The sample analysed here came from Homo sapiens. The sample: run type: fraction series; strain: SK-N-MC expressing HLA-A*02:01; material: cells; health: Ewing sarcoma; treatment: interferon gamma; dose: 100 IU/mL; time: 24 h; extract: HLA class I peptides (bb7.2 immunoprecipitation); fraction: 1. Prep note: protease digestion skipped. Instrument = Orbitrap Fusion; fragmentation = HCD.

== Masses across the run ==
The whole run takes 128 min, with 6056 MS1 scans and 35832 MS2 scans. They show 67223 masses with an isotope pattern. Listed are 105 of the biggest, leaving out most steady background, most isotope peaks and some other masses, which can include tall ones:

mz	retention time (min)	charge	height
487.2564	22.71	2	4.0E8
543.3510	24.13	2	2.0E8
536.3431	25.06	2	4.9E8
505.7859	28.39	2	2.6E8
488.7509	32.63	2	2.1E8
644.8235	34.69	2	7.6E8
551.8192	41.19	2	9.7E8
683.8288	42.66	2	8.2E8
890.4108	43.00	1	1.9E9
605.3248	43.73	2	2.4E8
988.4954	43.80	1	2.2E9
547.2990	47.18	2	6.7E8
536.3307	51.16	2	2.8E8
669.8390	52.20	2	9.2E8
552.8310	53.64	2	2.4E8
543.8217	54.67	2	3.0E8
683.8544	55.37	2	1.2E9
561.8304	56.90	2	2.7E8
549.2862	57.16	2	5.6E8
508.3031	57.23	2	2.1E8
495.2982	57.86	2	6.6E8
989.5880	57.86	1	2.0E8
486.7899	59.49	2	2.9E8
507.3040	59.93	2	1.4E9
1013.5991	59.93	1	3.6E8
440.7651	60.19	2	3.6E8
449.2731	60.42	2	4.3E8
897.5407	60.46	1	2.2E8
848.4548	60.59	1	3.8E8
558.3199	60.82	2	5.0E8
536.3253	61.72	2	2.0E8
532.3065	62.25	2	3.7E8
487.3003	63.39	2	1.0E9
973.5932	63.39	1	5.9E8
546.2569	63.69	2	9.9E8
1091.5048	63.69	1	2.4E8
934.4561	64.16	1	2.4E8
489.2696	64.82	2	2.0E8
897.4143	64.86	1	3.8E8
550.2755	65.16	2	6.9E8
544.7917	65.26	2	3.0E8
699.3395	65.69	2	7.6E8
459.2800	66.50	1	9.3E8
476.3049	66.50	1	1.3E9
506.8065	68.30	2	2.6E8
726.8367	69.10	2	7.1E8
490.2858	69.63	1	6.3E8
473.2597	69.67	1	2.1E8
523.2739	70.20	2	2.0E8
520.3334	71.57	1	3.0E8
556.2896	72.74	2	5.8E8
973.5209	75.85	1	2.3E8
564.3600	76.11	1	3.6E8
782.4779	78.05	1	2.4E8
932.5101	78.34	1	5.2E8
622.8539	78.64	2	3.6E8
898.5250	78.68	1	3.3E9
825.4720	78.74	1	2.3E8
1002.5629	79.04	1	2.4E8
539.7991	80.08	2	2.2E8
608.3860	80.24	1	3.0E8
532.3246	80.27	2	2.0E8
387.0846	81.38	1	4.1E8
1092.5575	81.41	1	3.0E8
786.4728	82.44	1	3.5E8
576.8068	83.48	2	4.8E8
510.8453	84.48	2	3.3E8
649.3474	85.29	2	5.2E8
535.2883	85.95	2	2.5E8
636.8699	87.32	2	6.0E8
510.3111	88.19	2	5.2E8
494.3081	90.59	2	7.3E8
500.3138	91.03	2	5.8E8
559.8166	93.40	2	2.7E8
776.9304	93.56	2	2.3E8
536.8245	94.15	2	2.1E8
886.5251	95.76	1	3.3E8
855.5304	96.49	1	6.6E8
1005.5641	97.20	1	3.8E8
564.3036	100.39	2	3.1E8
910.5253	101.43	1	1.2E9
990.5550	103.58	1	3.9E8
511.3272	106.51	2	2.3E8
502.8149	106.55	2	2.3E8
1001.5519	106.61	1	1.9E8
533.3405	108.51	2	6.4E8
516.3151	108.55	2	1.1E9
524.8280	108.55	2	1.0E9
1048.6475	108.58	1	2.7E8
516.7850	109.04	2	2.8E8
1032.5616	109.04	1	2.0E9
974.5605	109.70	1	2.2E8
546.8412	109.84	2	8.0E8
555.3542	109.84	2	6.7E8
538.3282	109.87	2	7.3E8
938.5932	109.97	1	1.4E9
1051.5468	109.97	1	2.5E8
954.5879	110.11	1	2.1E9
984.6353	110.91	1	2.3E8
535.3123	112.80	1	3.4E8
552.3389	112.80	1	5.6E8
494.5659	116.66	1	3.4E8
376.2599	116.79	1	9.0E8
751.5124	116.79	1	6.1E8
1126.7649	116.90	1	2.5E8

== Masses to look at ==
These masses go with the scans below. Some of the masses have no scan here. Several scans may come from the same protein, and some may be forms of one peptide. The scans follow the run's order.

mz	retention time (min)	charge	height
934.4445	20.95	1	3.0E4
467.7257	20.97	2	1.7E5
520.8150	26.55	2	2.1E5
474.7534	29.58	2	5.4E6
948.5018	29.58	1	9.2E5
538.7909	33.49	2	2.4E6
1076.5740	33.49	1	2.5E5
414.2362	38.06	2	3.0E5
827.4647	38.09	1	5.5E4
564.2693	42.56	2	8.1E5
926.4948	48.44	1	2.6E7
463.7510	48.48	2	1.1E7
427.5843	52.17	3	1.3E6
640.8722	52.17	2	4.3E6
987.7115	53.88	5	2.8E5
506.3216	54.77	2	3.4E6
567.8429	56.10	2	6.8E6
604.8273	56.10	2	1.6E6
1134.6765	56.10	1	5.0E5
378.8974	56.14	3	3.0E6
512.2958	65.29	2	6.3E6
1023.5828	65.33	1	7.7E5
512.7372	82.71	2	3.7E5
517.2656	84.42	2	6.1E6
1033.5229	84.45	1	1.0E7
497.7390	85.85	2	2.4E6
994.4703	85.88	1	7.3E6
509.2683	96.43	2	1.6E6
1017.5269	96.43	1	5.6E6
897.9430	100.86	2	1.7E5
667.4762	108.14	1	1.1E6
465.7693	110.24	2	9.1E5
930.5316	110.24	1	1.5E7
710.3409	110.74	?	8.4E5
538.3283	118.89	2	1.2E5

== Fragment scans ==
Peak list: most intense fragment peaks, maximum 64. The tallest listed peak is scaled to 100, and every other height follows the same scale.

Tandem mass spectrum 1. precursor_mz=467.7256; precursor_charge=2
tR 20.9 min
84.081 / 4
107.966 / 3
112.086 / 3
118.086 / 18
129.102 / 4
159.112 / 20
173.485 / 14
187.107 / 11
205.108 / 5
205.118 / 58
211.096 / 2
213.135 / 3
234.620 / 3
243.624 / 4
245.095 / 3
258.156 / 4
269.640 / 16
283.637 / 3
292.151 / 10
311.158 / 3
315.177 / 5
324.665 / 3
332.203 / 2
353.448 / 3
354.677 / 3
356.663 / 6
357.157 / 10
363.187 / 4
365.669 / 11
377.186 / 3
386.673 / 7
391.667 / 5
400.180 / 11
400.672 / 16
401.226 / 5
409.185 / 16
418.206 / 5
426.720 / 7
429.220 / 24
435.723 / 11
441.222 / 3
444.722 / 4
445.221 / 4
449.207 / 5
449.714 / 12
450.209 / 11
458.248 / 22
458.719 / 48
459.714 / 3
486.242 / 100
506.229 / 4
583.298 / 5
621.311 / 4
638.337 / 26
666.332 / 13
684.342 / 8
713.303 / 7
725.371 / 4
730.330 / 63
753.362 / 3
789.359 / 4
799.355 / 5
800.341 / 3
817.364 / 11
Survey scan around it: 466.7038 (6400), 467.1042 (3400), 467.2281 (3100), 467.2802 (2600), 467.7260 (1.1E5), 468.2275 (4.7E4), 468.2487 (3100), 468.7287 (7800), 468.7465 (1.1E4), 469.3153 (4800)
Sequence: RTGNGPM[+15.9949]SV (confidence 99%)
Peak labels: 118.086 y1+ | 205.118 y2+ | 449.207 y4+ | 506.229 y5+ | 258.156 b2+ | 315.177 b3+ | 429.220 b4+ | 486.242 b5+ | 243.624 b5++ | 583.298 b6+ | 292.151 b6++ | 730.330 b7+ | 365.669 b7++ | 817.364 b8+ | 409.185 b8++ | 187.107 y2-H2O+ | 234.620 b5-H2O++ | 283.637 b6-NH3++ | 666.332 b7-CH4SO+ | 713.303 b7-NH3+ | 356.663 b7-H2O++ | 357.157 b7-NH3++ | 753.362 b8-CH4SO+ | 799.355 b8-H2O+ | 800.341 b8-NH3+ | 400.180 b8-H2O++ | 400.672 b8-NH3++ | 401.226 a4+ | 458.248 a5+ | 435.723 prec-CH4SO++ | 458.719 prec-H2O++ | 245.095 int(PM[+15.9949]) | 112.086 imm R-NH3

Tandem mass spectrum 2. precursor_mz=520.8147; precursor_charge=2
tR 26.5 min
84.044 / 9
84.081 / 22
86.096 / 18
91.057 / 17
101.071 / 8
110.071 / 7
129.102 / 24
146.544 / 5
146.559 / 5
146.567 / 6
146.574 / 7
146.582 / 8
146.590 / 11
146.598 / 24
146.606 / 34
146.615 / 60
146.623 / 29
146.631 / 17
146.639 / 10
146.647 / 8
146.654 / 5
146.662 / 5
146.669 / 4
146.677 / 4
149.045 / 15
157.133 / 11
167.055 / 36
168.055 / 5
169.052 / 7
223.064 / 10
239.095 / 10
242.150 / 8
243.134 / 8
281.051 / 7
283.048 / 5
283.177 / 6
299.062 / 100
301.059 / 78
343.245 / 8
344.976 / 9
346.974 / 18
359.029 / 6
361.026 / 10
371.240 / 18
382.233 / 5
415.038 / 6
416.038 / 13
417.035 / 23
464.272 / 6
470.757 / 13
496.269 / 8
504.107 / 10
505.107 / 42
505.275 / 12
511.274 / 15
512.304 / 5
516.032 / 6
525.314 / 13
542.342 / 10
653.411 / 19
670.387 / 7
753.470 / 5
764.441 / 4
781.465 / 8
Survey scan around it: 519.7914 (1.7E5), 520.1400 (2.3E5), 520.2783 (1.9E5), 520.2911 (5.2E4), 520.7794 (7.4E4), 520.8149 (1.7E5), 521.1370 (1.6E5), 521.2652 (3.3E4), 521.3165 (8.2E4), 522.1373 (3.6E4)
Sequence: RTIPGKQQL (confidence 90%)
Peak labels: 670.387 y6+ | 371.240 b3+ | 525.314 b5+ | 653.411 b6+ | 781.465 b7+ | 242.150 y2-H2O+ | 243.134 y2-NH3+ | 764.441 b7-NH3+ | 382.233 b7-H2O++ | 343.245 a3+ | 753.470 a7+ | 512.304 prec-NH3++ | 84.044 imm Q-NH3 | 84.081 imm K-NH3 | 86.096 imm L/I | 101.071 imm Q

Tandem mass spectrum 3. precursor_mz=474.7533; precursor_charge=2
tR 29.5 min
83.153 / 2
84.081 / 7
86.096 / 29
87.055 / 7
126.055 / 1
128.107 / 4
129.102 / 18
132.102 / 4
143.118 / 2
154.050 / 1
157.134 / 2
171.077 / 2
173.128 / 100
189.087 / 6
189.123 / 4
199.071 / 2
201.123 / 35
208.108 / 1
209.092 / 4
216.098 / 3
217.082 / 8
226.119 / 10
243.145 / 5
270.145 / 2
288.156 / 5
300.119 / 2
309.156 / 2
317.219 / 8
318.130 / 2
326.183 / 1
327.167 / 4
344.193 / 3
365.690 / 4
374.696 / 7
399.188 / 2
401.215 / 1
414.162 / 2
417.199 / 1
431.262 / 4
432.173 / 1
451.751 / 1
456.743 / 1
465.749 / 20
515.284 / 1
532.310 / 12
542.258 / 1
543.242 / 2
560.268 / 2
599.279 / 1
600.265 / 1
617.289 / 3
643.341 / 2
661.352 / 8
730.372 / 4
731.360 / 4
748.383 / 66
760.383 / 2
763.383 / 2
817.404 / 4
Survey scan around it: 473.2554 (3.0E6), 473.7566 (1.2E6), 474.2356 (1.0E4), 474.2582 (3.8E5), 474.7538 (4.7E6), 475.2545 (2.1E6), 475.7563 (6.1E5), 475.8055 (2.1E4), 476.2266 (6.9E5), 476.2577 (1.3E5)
Sequence: SLSETNKGL (confidence 99%)
Peak labels: 132.102 y1+ | 189.123 y2+ | 317.219 y3+ | 431.262 y4+ | 532.310 y5+ | 661.352 y6+ | 748.383 y7+ | 374.696 y7++ | 201.123 b2+ | 288.156 b3+ | 417.199 b4+ | 760.383 b7+ | 817.404 b8+ | 515.284 y5-NH3+ | 643.341 y6-H2O+ | 730.372 y7-H2O+ | 731.360 y7-NH3+ | 365.690 y7-H2O++ | 270.145 b3-H2O+ | 399.188 b4-H2O+ | 173.128 a2+ | 465.749 prec-H2O++ | 189.087 int(SE-CO) | 199.071 int(SE-H2O) | 216.098 int(TN) | 217.082 int(SE) | 243.145 int(NK) | 300.119 int(SET-H2O) | 318.130 int(SET) | 326.183 int(TNK-H2O) | 344.193 int(TNK) | 401.215 int(TNKG) | 432.173 int(SETN) | 84.081 imm K-NH3 | 86.096 imm L/I | 87.055 imm N

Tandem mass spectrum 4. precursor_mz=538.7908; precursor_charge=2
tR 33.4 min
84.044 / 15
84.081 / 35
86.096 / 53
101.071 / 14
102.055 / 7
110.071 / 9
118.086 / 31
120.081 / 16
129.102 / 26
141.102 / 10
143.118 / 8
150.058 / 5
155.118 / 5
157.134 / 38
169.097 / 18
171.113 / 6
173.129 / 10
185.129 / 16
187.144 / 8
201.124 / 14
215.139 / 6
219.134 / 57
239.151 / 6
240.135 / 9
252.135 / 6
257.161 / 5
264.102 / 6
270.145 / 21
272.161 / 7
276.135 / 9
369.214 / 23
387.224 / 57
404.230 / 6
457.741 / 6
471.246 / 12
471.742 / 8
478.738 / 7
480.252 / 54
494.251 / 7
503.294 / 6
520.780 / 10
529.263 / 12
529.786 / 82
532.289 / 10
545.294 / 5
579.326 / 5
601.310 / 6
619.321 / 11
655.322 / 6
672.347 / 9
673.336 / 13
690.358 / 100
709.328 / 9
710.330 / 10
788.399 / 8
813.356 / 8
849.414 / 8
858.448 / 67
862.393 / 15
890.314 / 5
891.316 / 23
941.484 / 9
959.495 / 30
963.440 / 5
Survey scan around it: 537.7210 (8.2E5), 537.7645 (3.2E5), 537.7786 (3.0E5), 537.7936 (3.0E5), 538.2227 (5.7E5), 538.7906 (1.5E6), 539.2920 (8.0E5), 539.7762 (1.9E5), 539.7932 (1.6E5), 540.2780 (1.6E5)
Sequence: KQFQSAPATV (confidence 99%)
Peak labels: 118.086 y1+ | 219.134 y2+ | 387.224 y4+ | 545.294 y6+ | 257.161 b2+ | 404.230 b3+ | 532.289 b4+ | 619.321 b5+ | 690.358 b6+ | 858.448 b8+ | 959.495 b9+ | 480.252 b9++ | 201.124 y2-H2O+ | 272.161 y3-H2O+ | 369.214 y4-H2O+ | 239.151 b2-H2O+ | 240.135 b2-NH3+ | 601.310 b5-H2O+ | 672.347 b6-H2O+ | 673.336 b6-NH3+ | 941.484 b9-H2O+ | 471.246 b9-H2O++ | 471.742 b9-NH3++ | 529.786 prec-H2O++ | 141.102 int(AP-CO) | 169.097 int(AP) | 252.135 int(PAT-H2O) | 270.145 int(PAT) | 276.135 int(QF) | 84.044 imm Q-NH3 | 84.081 imm K-NH3 | 101.071 imm Q | 120.081 imm F

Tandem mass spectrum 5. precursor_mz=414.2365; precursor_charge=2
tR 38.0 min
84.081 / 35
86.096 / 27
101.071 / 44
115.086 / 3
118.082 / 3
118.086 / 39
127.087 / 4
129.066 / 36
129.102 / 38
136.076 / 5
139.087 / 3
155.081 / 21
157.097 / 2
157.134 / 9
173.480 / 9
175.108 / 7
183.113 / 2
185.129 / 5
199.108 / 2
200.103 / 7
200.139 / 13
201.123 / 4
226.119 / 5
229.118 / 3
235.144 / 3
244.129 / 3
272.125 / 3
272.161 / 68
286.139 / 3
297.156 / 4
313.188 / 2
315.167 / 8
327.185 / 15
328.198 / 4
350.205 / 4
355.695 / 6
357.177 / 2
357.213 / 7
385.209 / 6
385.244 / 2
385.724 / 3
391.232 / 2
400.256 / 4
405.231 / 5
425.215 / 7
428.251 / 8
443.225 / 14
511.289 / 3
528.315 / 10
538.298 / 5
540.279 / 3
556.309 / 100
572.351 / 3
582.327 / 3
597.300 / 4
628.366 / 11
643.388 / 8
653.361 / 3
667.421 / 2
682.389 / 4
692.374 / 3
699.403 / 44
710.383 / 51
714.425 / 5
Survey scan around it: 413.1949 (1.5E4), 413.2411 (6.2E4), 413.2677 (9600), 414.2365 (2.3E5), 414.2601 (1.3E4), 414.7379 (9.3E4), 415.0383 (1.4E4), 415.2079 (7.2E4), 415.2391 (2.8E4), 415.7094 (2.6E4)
Sequence: GAAKDLPGV (confidence 99%)
Peak labels: 118.086 y1+ | 175.108 y2+ | 272.161 y3+ | 385.244 y4+ | 628.366 y6+ | 699.403 y7+ | 350.205 y7++ | 385.724 y8++ | 129.066 b2+ | 200.103 b3+ | 328.198 b4+ | 443.225 b5+ | 556.309 b6+ | 653.361 b7+ | 327.185 b7++ | 710.383 b8+ | 355.695 b8++ | 157.097 y2-H2O+ | 425.215 b5-H2O+ | 538.298 b6-H2O+ | 692.374 b8-H2O+ | 101.071 a2+ | 528.315 a6+ | 682.389 a8+ | 405.231 prec-H2O++ | 127.087 int(PG-CO) | 155.081 int(PG) | 200.139 int(AK) | 201.123 int(DL-CO) | 229.118 int(DL) | 244.129 int(KD) | 315.167 int(AKD) | 357.213 int(KDL) | 428.251 int(AKDL) | 84.081 imm K-NH3 | 86.096 imm L/I

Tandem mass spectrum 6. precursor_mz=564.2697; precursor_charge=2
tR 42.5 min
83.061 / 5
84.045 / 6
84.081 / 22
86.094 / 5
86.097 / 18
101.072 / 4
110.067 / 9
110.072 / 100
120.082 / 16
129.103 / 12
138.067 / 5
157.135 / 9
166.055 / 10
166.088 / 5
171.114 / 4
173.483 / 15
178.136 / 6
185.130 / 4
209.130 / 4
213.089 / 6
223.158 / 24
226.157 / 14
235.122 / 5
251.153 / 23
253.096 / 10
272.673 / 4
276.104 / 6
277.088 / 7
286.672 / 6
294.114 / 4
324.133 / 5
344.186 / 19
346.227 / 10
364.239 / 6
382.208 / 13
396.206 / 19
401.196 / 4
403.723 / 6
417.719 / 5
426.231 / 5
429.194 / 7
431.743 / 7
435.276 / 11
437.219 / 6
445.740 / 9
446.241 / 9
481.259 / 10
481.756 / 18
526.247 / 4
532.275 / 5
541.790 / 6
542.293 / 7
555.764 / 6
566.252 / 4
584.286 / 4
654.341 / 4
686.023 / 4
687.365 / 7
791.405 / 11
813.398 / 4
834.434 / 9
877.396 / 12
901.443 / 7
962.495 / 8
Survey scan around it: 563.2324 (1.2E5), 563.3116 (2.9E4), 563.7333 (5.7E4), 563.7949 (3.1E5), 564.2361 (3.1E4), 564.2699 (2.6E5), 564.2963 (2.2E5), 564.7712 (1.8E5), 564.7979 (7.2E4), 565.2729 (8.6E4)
Sequence: HLLAHDFQM[+15.9949] (confidence 99%)
Peak labels: 166.055 y1+ | 294.114 y2+ | 877.396 y7+ | 251.153 b2+ | 364.239 b3+ | 435.276 b4+ | 286.672 b5++ | 687.365 b6+ | 344.186 b6++ | 834.434 b7+ | 417.719 b7++ | 962.495 b8+ | 481.756 b8++ | 276.104 y2-H2O+ | 277.088 y2-NH3+ | 813.398 y7-CH4SO+ | 346.227 b3-H2O+ | 223.158 a2+ | 532.275 prec-CH4SO++ | 555.764 prec-NH3++ | 157.135 int(LA-CO) | 185.130 int(LA) | 253.096 int(HD) | 324.133 int(AHD) | 437.219 int(LAHD) | 84.045 imm Q-NH3 | 86.097 imm L/I | 101.072 imm Q | 110.072 imm H | 120.082 imm F

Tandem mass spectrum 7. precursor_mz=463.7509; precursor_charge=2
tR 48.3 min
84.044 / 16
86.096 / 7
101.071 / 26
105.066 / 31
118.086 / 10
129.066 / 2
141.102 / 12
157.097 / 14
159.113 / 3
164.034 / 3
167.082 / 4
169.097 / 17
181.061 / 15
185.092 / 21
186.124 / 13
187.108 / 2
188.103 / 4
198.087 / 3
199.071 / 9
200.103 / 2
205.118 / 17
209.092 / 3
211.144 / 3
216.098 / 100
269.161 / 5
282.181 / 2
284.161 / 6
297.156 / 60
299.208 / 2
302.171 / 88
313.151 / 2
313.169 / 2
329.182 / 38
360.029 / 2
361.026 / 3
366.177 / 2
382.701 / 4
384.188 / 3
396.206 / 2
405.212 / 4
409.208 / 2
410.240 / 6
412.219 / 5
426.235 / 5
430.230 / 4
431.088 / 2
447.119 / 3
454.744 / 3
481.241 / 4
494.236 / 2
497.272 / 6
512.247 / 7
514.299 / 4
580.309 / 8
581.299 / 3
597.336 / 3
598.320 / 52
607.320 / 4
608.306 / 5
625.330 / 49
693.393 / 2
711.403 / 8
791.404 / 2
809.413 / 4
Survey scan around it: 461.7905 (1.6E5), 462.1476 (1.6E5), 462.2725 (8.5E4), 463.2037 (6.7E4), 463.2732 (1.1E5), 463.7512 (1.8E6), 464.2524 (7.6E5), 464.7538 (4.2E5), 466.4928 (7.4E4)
Sequence: SQIPAQPSV (confidence 99%)
Peak labels: 118.086 y1+ | 205.118 y2+ | 302.171 y3+ | 430.230 y4+ | 598.320 y6+ | 711.403 y7+ | 216.098 b2+ | 329.182 b3+ | 426.235 b4+ | 497.272 b5+ | 625.330 b6+ | 809.413 b8+ | 187.108 y2-H2O+ | 284.161 y3-H2O+ | 412.219 y4-H2O+ | 580.309 y6-H2O+ | 581.299 y6-NH3+ | 693.393 y7-H2O+ | 198.087 b2-H2O+ | 199.071 b2-NH3+ | 409.208 b4-NH3+ | 607.320 b6-H2O+ | 608.306 b6-NH3+ | 791.404 b8-H2O+ | 188.103 a2+ | 597.336 a6+ | 454.744 prec-H2O++ | 141.102 int(PA-CO) | 157.097 int(PS-CO) | 167.082 int(PS-H2O) | 169.097 int(PA) | 185.092 int(PS) | 200.103 int(AQ) | 211.144 int(IP) | 282.181 int(IPA) | 297.156 int(PAQ) | 313.151 int(QPS) | 384.188 int(AQPS) | 410.240 int(QIPA) | 481.241 int(PAQPS) | 84.044 imm Q-NH3 | 86.096 imm L/I | 101.071 imm Q

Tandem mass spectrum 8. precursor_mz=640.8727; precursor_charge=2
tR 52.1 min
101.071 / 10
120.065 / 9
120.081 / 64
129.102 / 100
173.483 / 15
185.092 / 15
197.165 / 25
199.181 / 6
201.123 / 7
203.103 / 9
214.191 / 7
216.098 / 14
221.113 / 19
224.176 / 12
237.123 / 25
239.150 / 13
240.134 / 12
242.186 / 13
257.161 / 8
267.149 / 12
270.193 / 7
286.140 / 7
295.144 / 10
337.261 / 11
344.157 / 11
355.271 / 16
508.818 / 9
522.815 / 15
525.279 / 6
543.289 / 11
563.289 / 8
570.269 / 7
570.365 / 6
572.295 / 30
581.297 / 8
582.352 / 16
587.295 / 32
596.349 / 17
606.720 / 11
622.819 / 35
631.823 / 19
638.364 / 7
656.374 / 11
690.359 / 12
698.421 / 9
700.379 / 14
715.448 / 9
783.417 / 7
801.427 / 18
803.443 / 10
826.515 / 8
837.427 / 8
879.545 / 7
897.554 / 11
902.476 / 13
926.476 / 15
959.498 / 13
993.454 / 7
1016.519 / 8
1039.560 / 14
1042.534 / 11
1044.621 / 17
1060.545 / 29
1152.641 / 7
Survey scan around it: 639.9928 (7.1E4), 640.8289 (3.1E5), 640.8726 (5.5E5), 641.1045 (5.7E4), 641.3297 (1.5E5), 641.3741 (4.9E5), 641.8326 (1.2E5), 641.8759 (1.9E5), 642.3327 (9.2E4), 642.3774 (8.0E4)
Sequence: KLISQQKAFFA (confidence 99%)
Peak labels: 237.123 y2+ | 926.476 y8+ | 1039.560 y9+ | 1152.641 y10+ | 242.186 b2+ | 355.271 b3+ | 570.365 b5+ | 698.421 b6+ | 826.515 b7+ | 897.554 b8+ | 1044.621 b9+ | 522.815 b9++ | 596.349 b10++ | 224.176 b2-H2O+ | 337.261 b3-H2O+ | 879.545 b8-H2O+ | 214.191 a2+ | 344.157 int(SQQ) | 101.071 imm Q | 120.081 imm F

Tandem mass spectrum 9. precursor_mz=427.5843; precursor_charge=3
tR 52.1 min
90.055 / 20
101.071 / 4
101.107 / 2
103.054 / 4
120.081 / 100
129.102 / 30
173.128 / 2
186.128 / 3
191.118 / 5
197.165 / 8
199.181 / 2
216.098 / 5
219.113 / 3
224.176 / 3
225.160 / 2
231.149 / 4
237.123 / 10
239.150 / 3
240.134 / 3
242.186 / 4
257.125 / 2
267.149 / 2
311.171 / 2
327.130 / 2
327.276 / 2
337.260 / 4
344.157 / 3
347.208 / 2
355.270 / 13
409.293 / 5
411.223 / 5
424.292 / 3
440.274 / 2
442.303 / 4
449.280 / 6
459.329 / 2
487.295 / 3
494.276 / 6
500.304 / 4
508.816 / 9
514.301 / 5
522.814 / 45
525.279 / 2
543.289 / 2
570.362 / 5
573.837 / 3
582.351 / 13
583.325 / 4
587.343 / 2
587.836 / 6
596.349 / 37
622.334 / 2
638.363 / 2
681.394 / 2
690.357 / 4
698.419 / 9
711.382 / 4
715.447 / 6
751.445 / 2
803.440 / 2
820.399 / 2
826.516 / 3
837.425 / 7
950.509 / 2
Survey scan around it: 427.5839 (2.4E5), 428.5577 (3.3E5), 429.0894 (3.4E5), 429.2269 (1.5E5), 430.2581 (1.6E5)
The same neutral mass as scan 8, at another charge and at about the same time. Shared peaks include scan 8's b2+, b3+, b5+, b6+, b7+, b9++, b10++ and y2+.
Sequence: KLISQQKAFFA (confidence 99%)
Peak labels: 90.055 y1+ | 237.123 y2+ | 583.325 y5+ | 711.382 y6+ | 242.186 b2+ | 355.270 b3+ | 442.303 b4+ | 570.362 b5+ | 698.419 b6+ | 826.516 b7+ | 449.280 b8++ | 522.814 b9++ | 596.349 b10++ | 219.113 y2-H2O+ | 224.176 b2-H2O+ | 225.160 b2-NH3+ | 337.260 b3-H2O+ | 424.292 b4-H2O+ | 681.394 b6-NH3+ | 440.274 b8-H2O++ | 514.301 b9-NH3++ | 587.343 b10-H2O++ | 587.836 b10-NH3++ | 101.107 a1+ | 327.276 a3+ | 216.098 int(SQ) | 257.125 int(QQ) | 344.157 int(SQQ) | 347.208 int(KAF) | 494.276 int(KAFF) | 101.071 imm Q | 120.081 imm F

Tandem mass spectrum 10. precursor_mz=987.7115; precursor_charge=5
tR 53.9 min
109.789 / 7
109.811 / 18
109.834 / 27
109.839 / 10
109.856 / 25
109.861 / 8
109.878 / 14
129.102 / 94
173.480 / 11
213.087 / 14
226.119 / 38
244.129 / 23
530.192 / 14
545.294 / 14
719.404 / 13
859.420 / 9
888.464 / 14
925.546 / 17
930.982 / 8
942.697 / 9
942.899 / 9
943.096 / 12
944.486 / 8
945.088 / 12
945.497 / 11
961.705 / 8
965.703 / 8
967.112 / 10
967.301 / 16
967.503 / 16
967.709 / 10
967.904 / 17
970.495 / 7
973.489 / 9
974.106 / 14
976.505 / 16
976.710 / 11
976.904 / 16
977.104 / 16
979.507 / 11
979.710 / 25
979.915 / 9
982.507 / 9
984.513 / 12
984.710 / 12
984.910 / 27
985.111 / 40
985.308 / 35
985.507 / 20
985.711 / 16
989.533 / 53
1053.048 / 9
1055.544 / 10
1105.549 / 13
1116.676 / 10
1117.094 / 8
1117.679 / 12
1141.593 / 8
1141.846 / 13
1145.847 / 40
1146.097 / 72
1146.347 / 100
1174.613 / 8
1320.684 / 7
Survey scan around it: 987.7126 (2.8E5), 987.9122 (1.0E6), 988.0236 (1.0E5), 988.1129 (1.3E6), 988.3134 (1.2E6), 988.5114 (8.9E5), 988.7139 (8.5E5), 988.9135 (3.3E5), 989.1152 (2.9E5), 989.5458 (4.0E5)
Sequence: unknown

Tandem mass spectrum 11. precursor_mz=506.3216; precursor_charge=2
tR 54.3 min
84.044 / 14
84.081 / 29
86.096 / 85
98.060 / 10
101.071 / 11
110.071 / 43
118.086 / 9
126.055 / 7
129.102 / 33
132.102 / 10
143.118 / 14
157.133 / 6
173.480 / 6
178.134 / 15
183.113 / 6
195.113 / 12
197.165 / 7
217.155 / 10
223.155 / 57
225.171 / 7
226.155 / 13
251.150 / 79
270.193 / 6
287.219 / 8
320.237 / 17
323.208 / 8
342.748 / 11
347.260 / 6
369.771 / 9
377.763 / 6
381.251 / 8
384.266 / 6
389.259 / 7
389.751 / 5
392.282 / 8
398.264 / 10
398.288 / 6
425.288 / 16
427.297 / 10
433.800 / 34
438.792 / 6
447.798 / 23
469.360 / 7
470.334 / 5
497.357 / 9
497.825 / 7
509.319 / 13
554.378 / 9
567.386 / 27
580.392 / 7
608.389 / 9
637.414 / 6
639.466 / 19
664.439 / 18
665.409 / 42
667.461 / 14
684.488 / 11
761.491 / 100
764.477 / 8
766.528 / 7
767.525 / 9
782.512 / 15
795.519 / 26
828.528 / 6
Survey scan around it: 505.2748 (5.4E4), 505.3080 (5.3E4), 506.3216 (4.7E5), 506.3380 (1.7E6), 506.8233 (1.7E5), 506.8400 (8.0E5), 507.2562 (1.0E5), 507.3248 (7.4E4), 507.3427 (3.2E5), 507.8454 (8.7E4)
Sequence: HLPPPPKLL (confidence 99%)
Peak labels: 132.102 y1+ | 470.334 y4+ | 567.386 y5+ | 664.439 y6+ | 761.491 y7+ | 381.251 y7++ | 251.150 b2+ | 223.155 a2+ | 195.113 int(PP) | 226.155 int(PK) | 323.208 int(PPK) | 84.081 imm K-NH3 | 86.096 imm L/I | 110.071 imm H
Another precursor seems to contribute: RLKVGLQVV [z=2] - 118.086 y1+ | 217.155 y2+ | 270.193 b2+ | 398.288 b3+ | 497.357 b4+ | 554.378 b5+ | 667.461 b6+ | 795.519 b7+

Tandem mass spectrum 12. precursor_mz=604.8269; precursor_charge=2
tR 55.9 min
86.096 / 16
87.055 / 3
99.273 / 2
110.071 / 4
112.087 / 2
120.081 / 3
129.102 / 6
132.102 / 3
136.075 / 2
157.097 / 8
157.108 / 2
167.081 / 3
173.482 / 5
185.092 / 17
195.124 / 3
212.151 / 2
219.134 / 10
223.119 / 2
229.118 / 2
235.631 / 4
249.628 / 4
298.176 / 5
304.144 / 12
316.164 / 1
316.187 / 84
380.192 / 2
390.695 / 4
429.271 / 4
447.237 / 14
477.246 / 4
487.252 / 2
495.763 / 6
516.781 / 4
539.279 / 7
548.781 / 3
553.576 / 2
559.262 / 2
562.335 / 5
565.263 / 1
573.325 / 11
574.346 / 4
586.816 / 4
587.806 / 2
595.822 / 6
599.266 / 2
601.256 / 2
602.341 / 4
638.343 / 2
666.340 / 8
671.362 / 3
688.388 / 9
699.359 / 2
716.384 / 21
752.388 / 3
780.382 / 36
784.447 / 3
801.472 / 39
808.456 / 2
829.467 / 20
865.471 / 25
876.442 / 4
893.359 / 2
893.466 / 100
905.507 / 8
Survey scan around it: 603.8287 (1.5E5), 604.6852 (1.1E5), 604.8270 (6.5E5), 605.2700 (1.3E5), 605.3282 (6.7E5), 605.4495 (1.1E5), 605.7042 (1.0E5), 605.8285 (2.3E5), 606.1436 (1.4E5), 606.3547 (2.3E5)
Sequence: RM[+15.9949]PPPANLPSL (confidence 99%)
Peak labels: 132.102 y1+ | 219.134 y2+ | 316.187 y3+ | 429.271 y4+ | 808.456 y8+ | 905.507 y9+ | 304.144 b2+ | 666.340 b6+ | 780.382 b7+ | 390.695 b7++ | 893.466 b8+ | 447.237 b8++ | 495.763 b9++ | 539.279 b10++ | 298.176 y3-H2O+ | 602.341 b6-CH4SO+ | 716.384 b7-CH4SO+ | 829.467 b8-CH4SO+ | 876.442 b8-NH3+ | 487.252 b9-NH3++ | 638.343 a6+ | 752.388 a7+ | 865.471 a8+ | 595.822 prec-H2O++ | 157.097 int(PS-CO) | 167.081 int(PS-H2O) | 185.092 int(PS) | 380.192 int(PPAN) | 477.246 int(PPPAN) | 86.096 imm L/I | 87.055 imm N | 112.087 imm R-NH3

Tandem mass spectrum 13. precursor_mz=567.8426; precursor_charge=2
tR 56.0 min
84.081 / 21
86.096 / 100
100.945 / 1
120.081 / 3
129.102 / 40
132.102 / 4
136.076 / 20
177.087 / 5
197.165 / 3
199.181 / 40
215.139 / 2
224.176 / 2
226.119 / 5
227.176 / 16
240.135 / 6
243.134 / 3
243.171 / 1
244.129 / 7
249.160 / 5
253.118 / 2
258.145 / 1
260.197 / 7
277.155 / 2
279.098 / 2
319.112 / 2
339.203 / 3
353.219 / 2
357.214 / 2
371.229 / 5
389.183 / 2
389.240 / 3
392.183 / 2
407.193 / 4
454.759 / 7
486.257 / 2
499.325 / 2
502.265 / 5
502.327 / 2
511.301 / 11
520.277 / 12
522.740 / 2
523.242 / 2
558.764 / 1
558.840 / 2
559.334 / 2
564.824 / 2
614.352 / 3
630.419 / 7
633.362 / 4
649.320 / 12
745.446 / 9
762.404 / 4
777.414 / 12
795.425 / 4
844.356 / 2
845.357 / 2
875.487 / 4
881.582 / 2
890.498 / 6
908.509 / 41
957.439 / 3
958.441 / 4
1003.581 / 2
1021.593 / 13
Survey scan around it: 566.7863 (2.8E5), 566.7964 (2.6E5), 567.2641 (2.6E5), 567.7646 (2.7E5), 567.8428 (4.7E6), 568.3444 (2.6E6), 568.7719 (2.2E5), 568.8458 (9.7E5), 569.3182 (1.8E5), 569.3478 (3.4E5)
Sequence: ILYDKLEKI (confidence 99%)
Peak labels: 132.102 y1+ | 260.197 y2+ | 389.240 y3+ | 502.327 y4+ | 630.419 y5+ | 745.446 y6+ | 908.509 y7+ | 454.759 y7++ | 1021.593 y8+ | 511.301 y8++ | 227.176 b2+ | 633.362 b5+ | 875.487 b7+ | 1003.581 b8+ | 243.171 y2-NH3+ | 371.229 y3-H2O+ | 890.498 y7-H2O+ | 199.181 a2+ | 558.840 prec-H2O++ | 559.334 prec-NH3++ | 215.139 int(LE-CO) | 240.135 int(EK-H2O) | 243.134 int(LE) | 244.129 int(DK) | 249.160 int(LY-CO) | 258.145 int(EK) | 277.155 int(LY) | 279.098 int(YD) | 357.214 int(DKL) | 392.183 int(LYD) | 407.193 int(YDK) | 486.257 int(DKLE) | 499.325 int(KLEK) | 520.277 int(LYDK) | 84.081 imm K-NH3 | 86.096 imm L/I | 136.076 imm Y

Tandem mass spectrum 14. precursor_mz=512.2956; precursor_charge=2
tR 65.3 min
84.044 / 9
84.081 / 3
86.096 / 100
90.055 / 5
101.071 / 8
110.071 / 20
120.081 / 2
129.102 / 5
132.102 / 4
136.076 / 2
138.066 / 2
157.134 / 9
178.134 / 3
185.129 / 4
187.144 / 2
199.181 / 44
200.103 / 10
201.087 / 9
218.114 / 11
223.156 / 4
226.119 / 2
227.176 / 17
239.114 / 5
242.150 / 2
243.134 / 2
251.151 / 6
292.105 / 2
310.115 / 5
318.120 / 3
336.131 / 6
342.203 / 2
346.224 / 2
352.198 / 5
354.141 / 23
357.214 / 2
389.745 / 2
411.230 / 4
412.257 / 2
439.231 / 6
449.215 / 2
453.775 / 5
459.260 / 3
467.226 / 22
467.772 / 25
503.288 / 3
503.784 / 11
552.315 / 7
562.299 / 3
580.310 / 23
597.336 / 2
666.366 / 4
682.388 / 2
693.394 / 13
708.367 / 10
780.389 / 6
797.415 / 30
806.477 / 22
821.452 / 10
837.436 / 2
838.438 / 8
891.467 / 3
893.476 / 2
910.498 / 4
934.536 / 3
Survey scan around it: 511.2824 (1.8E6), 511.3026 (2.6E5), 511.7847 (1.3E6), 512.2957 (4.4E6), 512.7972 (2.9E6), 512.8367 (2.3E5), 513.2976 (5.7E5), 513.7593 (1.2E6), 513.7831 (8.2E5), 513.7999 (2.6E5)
Sequence: LIDTHLLQA (confidence 99%)
Peak labels: 90.055 y1+ | 218.114 y2+ | 682.388 y6+ | 797.415 y7+ | 910.498 y8+ | 227.176 b2+ | 342.203 b3+ | 580.310 b5+ | 693.394 b6+ | 806.477 b7+ | 934.536 b8+ | 467.772 b8++ | 200.103 y2-H2O+ | 201.087 y2-NH3+ | 780.389 y7-NH3+ | 893.476 y8-NH3+ | 562.299 b5-H2O+ | 459.260 b8-NH3++ | 199.181 a2+ | 552.315 a5+ | 503.288 prec-H2O++ | 503.784 prec-NH3++ | 223.156 int(HL-CO) | 239.114 int(TH) | 242.150 int(LQ) | 251.151 int(HL) | 336.131 int(DTH-H2O) | 352.198 int(THL) | 354.141 int(DTH) | 467.226 int(IDTH) | 84.044 imm Q-NH3 | 86.096 imm L/I | 101.071 imm Q | 110.071 imm H

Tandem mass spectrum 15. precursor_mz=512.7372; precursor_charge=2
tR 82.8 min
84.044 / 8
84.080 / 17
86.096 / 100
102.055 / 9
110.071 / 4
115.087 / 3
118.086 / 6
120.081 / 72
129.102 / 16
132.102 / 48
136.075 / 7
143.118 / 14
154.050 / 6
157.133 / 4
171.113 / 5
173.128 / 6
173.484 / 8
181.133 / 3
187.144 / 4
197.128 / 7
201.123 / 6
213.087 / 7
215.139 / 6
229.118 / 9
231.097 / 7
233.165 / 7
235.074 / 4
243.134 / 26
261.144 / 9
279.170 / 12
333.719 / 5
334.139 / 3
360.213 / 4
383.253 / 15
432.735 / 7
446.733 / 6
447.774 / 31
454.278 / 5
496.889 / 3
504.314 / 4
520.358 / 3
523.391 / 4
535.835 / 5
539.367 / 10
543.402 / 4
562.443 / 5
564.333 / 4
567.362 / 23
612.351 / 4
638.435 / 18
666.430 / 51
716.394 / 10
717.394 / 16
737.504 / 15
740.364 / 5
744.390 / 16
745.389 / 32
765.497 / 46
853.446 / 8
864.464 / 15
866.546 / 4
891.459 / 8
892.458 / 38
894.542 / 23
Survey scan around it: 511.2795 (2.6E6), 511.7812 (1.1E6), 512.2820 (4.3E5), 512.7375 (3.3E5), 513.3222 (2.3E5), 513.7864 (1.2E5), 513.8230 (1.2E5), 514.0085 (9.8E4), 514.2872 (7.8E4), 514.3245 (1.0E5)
Sequence: unidentified

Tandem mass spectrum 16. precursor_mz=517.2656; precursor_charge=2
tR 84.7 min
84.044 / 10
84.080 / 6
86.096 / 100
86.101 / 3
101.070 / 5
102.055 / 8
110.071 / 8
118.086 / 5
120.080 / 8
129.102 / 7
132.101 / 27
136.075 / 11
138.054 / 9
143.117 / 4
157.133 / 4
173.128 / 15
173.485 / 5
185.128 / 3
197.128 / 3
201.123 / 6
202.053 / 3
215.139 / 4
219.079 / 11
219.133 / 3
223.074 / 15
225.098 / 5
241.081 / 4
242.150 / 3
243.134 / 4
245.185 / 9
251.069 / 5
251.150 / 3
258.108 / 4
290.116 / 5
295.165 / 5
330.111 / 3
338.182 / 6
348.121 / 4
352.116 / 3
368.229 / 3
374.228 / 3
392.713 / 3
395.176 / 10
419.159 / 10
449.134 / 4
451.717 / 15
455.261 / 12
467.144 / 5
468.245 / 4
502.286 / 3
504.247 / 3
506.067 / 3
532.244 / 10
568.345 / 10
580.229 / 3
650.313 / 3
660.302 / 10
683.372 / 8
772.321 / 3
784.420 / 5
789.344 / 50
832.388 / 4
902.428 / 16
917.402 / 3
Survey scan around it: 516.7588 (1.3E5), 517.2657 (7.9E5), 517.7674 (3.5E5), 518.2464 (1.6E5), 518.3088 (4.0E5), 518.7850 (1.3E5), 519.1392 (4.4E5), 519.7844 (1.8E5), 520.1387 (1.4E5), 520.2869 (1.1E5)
Sequence: AM[+15.9949]AELQELL (confidence 99%)
Peak labels: 132.101 y1+ | 245.185 y2+ | 374.228 y3+ | 502.286 y4+ | 219.079 b2+ | 290.116 b3+ | 419.159 b4+ | 532.244 b5+ | 660.302 b6+ | 789.344 b7+ | 902.428 b8+ | 468.245 b5-CH4SO+ | 772.321 b7-NH3+ | 504.247 a5+ | 215.139 int(EL-CO) | 242.150 int(LQ) | 243.134 int(EL) | 258.108 int(QE) | 330.111 int(M[+15.9949]AE-H2O) | 348.121 int(M[+15.9949]AE) | 84.044 imm E-H2O | 86.096 imm L/I | 101.070 imm Q | 102.055 imm E

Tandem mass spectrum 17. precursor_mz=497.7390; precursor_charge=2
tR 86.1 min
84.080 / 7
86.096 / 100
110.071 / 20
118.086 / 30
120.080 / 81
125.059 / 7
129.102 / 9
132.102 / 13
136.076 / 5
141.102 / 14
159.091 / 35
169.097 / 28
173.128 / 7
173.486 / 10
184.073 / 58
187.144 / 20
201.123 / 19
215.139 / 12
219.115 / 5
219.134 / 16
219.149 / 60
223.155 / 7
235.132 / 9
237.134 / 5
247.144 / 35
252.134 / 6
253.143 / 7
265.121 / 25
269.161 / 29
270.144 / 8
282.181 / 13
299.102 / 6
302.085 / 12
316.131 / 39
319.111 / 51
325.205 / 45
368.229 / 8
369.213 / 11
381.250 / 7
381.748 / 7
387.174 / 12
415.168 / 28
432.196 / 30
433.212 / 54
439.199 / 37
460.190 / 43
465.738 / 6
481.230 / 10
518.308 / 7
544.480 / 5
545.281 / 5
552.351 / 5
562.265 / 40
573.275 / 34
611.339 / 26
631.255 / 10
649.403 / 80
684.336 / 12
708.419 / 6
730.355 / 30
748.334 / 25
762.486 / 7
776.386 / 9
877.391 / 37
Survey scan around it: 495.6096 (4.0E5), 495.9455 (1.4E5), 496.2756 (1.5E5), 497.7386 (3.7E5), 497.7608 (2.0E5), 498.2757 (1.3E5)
Sequence: FVWEPAM[+15.9949]V (confidence 98%)
Peak labels: 118.086 y1+ | 265.121 y2+ | 433.212 y4+ | 748.334 y6+ | 247.144 b2+ | 562.265 b4+ | 730.355 b6+ | 877.391 b7+ | 201.123 y2-CH4SO+ | 369.213 y4-CH4SO+ | 684.336 y6-CH4SO+ | 219.149 a2+ | 465.738 prec-CH4SO++ | 316.131 int(PAM[+15.9949]) | 120.080 imm F | 159.091 imm W

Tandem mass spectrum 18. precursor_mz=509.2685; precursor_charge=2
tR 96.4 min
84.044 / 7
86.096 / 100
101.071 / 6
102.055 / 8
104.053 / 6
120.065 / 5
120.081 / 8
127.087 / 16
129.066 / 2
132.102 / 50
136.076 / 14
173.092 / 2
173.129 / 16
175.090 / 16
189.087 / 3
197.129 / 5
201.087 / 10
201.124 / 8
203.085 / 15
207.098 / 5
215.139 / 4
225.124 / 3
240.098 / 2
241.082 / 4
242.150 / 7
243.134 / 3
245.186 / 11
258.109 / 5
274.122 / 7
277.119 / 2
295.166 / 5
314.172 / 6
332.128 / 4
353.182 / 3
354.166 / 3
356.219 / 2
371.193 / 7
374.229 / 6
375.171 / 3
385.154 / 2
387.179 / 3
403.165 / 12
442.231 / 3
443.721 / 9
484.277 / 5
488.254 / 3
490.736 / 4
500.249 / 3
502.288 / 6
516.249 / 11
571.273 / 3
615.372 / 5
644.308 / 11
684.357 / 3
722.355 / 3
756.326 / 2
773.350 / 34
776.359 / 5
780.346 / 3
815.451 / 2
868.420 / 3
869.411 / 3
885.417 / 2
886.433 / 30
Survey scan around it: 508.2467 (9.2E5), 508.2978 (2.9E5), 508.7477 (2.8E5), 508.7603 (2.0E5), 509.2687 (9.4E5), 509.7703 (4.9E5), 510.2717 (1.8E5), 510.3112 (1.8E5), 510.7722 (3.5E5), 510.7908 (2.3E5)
Against scan 16, this peptide measures about 15.99 Da lighter. Shared peaks include scan 16's y1+, y2+, y3+ and y4+. Moved by the same mass: that scan's b2+ to 203.085, b3+ to 274.122, b4+ to 403.165, b5+ to 516.249, b6+ to 644.308.
Sequence: AMAELQELL (confidence 99%)
Peak labels: 132.102 y1+ | 245.186 y2+ | 374.229 y3+ | 502.288 y4+ | 615.372 y5+ | 815.451 y7+ | 203.085 b2+ | 274.122 b3+ | 403.165 b4+ | 516.249 b5+ | 644.308 b6+ | 773.350 b7+ | 886.433 b8+ | 356.219 y3-H2O+ | 484.277 y4-H2O+ | 385.154 b4-H2O+ | 756.326 b7-NH3+ | 868.420 b8-H2O+ | 869.411 b8-NH3+ | 175.090 a2+ | 375.171 a4+ | 488.254 a5+ | 173.092 int(AE-CO) | 201.087 int(AE) | 215.139 int(EL-CO) | 225.124 int(EL-H2O) | 240.098 int(QE-H2O) | 242.150 int(LQ) | 243.134 int(EL) | 258.109 int(QE) | 314.172 int(AEL) | 332.128 int(MAE) | 353.182 int(ELQ-H2O) | 371.193 int(ELQ) | 442.231 int(AELQ) | 84.044 imm E-H2O | 86.096 imm L/I | 101.071 imm Q | 102.055 imm E | 104.053 imm M

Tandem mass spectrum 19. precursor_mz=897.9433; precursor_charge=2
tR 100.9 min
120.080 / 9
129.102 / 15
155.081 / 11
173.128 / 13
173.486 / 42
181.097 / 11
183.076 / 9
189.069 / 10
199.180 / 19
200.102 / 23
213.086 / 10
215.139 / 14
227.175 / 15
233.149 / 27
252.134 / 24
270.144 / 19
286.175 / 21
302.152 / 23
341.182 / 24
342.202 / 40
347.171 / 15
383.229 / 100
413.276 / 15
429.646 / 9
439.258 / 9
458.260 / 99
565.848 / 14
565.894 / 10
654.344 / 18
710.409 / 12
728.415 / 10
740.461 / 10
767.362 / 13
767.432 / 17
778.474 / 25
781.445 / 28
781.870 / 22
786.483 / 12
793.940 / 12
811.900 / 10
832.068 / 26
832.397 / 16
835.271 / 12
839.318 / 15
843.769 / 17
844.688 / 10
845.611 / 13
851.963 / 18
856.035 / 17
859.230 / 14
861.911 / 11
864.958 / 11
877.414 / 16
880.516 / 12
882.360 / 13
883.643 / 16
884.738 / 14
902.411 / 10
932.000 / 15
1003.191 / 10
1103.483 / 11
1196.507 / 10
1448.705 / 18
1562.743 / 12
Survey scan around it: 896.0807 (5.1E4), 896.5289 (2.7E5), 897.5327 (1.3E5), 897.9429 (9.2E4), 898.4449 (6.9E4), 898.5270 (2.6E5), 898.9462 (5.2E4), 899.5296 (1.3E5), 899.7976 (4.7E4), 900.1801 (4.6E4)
Sequence: none found

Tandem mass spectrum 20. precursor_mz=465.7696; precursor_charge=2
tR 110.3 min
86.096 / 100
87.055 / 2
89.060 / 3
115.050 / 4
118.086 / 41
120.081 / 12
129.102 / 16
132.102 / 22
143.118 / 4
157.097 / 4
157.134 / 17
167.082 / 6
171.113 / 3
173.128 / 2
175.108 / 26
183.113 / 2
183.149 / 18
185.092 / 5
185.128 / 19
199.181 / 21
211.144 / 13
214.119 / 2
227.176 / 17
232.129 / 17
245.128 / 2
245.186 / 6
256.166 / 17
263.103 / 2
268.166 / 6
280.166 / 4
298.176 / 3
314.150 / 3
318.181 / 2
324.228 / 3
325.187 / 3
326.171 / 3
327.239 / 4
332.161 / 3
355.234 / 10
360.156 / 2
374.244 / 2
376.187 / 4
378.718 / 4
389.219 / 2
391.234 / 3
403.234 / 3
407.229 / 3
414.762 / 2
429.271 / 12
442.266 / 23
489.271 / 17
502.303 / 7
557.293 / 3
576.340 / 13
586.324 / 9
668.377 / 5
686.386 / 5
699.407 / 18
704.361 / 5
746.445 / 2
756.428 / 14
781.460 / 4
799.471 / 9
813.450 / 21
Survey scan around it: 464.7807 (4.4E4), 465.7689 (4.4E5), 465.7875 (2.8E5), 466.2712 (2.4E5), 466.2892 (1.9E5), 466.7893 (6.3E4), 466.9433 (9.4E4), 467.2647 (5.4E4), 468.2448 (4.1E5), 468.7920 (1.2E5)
Sequence: LLFDPLGGV (confidence 99%)
Peak labels: 118.086 y1+ | 175.108 y2+ | 232.129 y3+ | 442.266 y5+ | 557.293 y6+ | 704.361 y7+ | 227.176 b2+ | 374.244 b3+ | 489.271 b4+ | 586.324 b5+ | 699.407 b6+ | 756.428 b7+ | 813.450 b8+ | 157.097 y2-H2O+ | 214.119 y3-H2O+ | 199.181 a2+ | 87.055 int(GG-CO) | 115.050 int(GG) | 143.118 int(LG-CO) | 171.113 int(LG) | 183.149 int(PL-CO) | 211.144 int(PL) | 263.103 int(FD) | 268.166 int(PLG) | 325.187 int(PLGG) | 326.171 int(DPL) | 360.156 int(FDP) | 376.187 int(LFD) | 86.096 imm L/I | 120.081 imm F
Another precursor seems to contribute: ALAVFPSLL [z=2] - 132.102 y1+ | 185.128 b2+ | 245.186 y2+ | 256.166 b3+ | 355.234 b4+ | 429.271 y4+ | 502.303 b5+ | 576.340 y5+ | 686.386 b7+ | 746.445 y7+ | 799.471 b8+

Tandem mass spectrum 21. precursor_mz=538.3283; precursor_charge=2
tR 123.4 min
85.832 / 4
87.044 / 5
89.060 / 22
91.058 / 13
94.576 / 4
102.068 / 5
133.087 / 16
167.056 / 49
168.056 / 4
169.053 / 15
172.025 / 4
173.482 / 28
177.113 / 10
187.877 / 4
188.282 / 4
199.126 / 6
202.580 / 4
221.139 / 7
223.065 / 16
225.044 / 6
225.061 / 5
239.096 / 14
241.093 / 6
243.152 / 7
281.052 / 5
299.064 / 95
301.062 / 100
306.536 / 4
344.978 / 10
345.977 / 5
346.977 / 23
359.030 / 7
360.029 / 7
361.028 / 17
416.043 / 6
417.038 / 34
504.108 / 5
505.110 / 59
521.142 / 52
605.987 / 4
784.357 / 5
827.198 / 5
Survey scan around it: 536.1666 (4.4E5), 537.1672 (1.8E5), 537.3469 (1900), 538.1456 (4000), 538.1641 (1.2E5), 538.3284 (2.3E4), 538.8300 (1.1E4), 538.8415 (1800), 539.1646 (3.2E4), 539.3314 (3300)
Sequence: unassigned

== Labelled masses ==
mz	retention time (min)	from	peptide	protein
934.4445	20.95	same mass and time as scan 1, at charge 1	RTGNGPM[+15.9949]SV	STAU1
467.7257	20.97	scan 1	RTGNGPM[+15.9949]SV	STAU1
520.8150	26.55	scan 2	RTIPGKQQL	CCT7
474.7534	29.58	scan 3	SLSETNKGL	PRRC2C
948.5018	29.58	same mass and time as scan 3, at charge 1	SLSETNKGL	PRRC2C
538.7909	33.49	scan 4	KQFQSAPATV	PRRC2C
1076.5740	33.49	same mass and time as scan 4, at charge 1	KQFQSAPATV	PRRC2C
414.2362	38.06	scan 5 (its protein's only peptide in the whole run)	GAAKDLPGV	ISY1 (rests on one peptide)
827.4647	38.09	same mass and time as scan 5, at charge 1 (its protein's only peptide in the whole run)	GAAKDLPGV	ISY1 (rests on one peptide)
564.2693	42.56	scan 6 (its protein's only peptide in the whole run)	HLLAHDFQM[+15.9949]	TOP3A (rests on one peptide)
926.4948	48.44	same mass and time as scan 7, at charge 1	SQIPAQPSV	PRRC2C
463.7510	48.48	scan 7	SQIPAQPSV	PRRC2C
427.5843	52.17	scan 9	KLISQQKAFFA	CCT7
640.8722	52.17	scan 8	KLISQQKAFFA	CCT7
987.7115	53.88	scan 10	unknown	-
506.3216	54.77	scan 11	HLPPPPKLL	PRRC2C
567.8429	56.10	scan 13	ILYDKLEKI	CCT7
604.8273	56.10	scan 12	RM[+15.9949]PPPANLPSL	PRRC2C (or a close relative)
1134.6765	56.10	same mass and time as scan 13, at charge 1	ILYDKLEKI	CCT7
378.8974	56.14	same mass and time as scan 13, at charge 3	ILYDKLEKI	CCT7
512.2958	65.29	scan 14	LIDTHLLQA	PRRC2C
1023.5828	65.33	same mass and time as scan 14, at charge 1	LIDTHLLQA	PRRC2C
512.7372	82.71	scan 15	unknown	-
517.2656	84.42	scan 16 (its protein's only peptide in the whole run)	AM[+15.9949]AELQELL	KDM5A (rests on one peptide)
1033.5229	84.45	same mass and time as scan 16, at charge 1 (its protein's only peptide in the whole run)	AM[+15.9949]AELQELL	KDM5A (rests on one peptide)
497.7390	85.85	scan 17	FVWEPAM[+15.9949]V	CCT7
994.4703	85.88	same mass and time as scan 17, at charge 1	FVWEPAM[+15.9949]V	CCT7
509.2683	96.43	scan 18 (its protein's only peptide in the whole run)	AMAELQELL	KDM5A (rests on one peptide)
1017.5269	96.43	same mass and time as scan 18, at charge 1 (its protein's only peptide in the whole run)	AMAELQELL	KDM5A (rests on one peptide)
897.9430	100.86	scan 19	unknown	-
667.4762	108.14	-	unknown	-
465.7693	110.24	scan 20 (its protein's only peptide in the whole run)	LLFDPLGGV	ZC3H7B (rests on one peptide)
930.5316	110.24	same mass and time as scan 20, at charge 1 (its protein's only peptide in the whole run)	LLFDPLGGV	ZC3H7B (rests on one peptide)
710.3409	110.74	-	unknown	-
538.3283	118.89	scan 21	unknown	-

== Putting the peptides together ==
- Scans 2, 8, 9, 13 and 17: 4 peptides of T-complex protein 1 subunit eta (CCT7, Q99832). These scans cover residues 166-176, 273-281, 425-433 and 491-498 of its 543 residues.
- Scans 3, 4, 7, 11, 12 and 14: 6 peptides of Protein PRRC2C (PRRC2C, Q9Y520). These scans cover residues 53-63, 270-278, 377-385, 405-413, 2538-2546 and 2709-2718 of its 2896 residues. 1 of the peptides could also come from a close relative.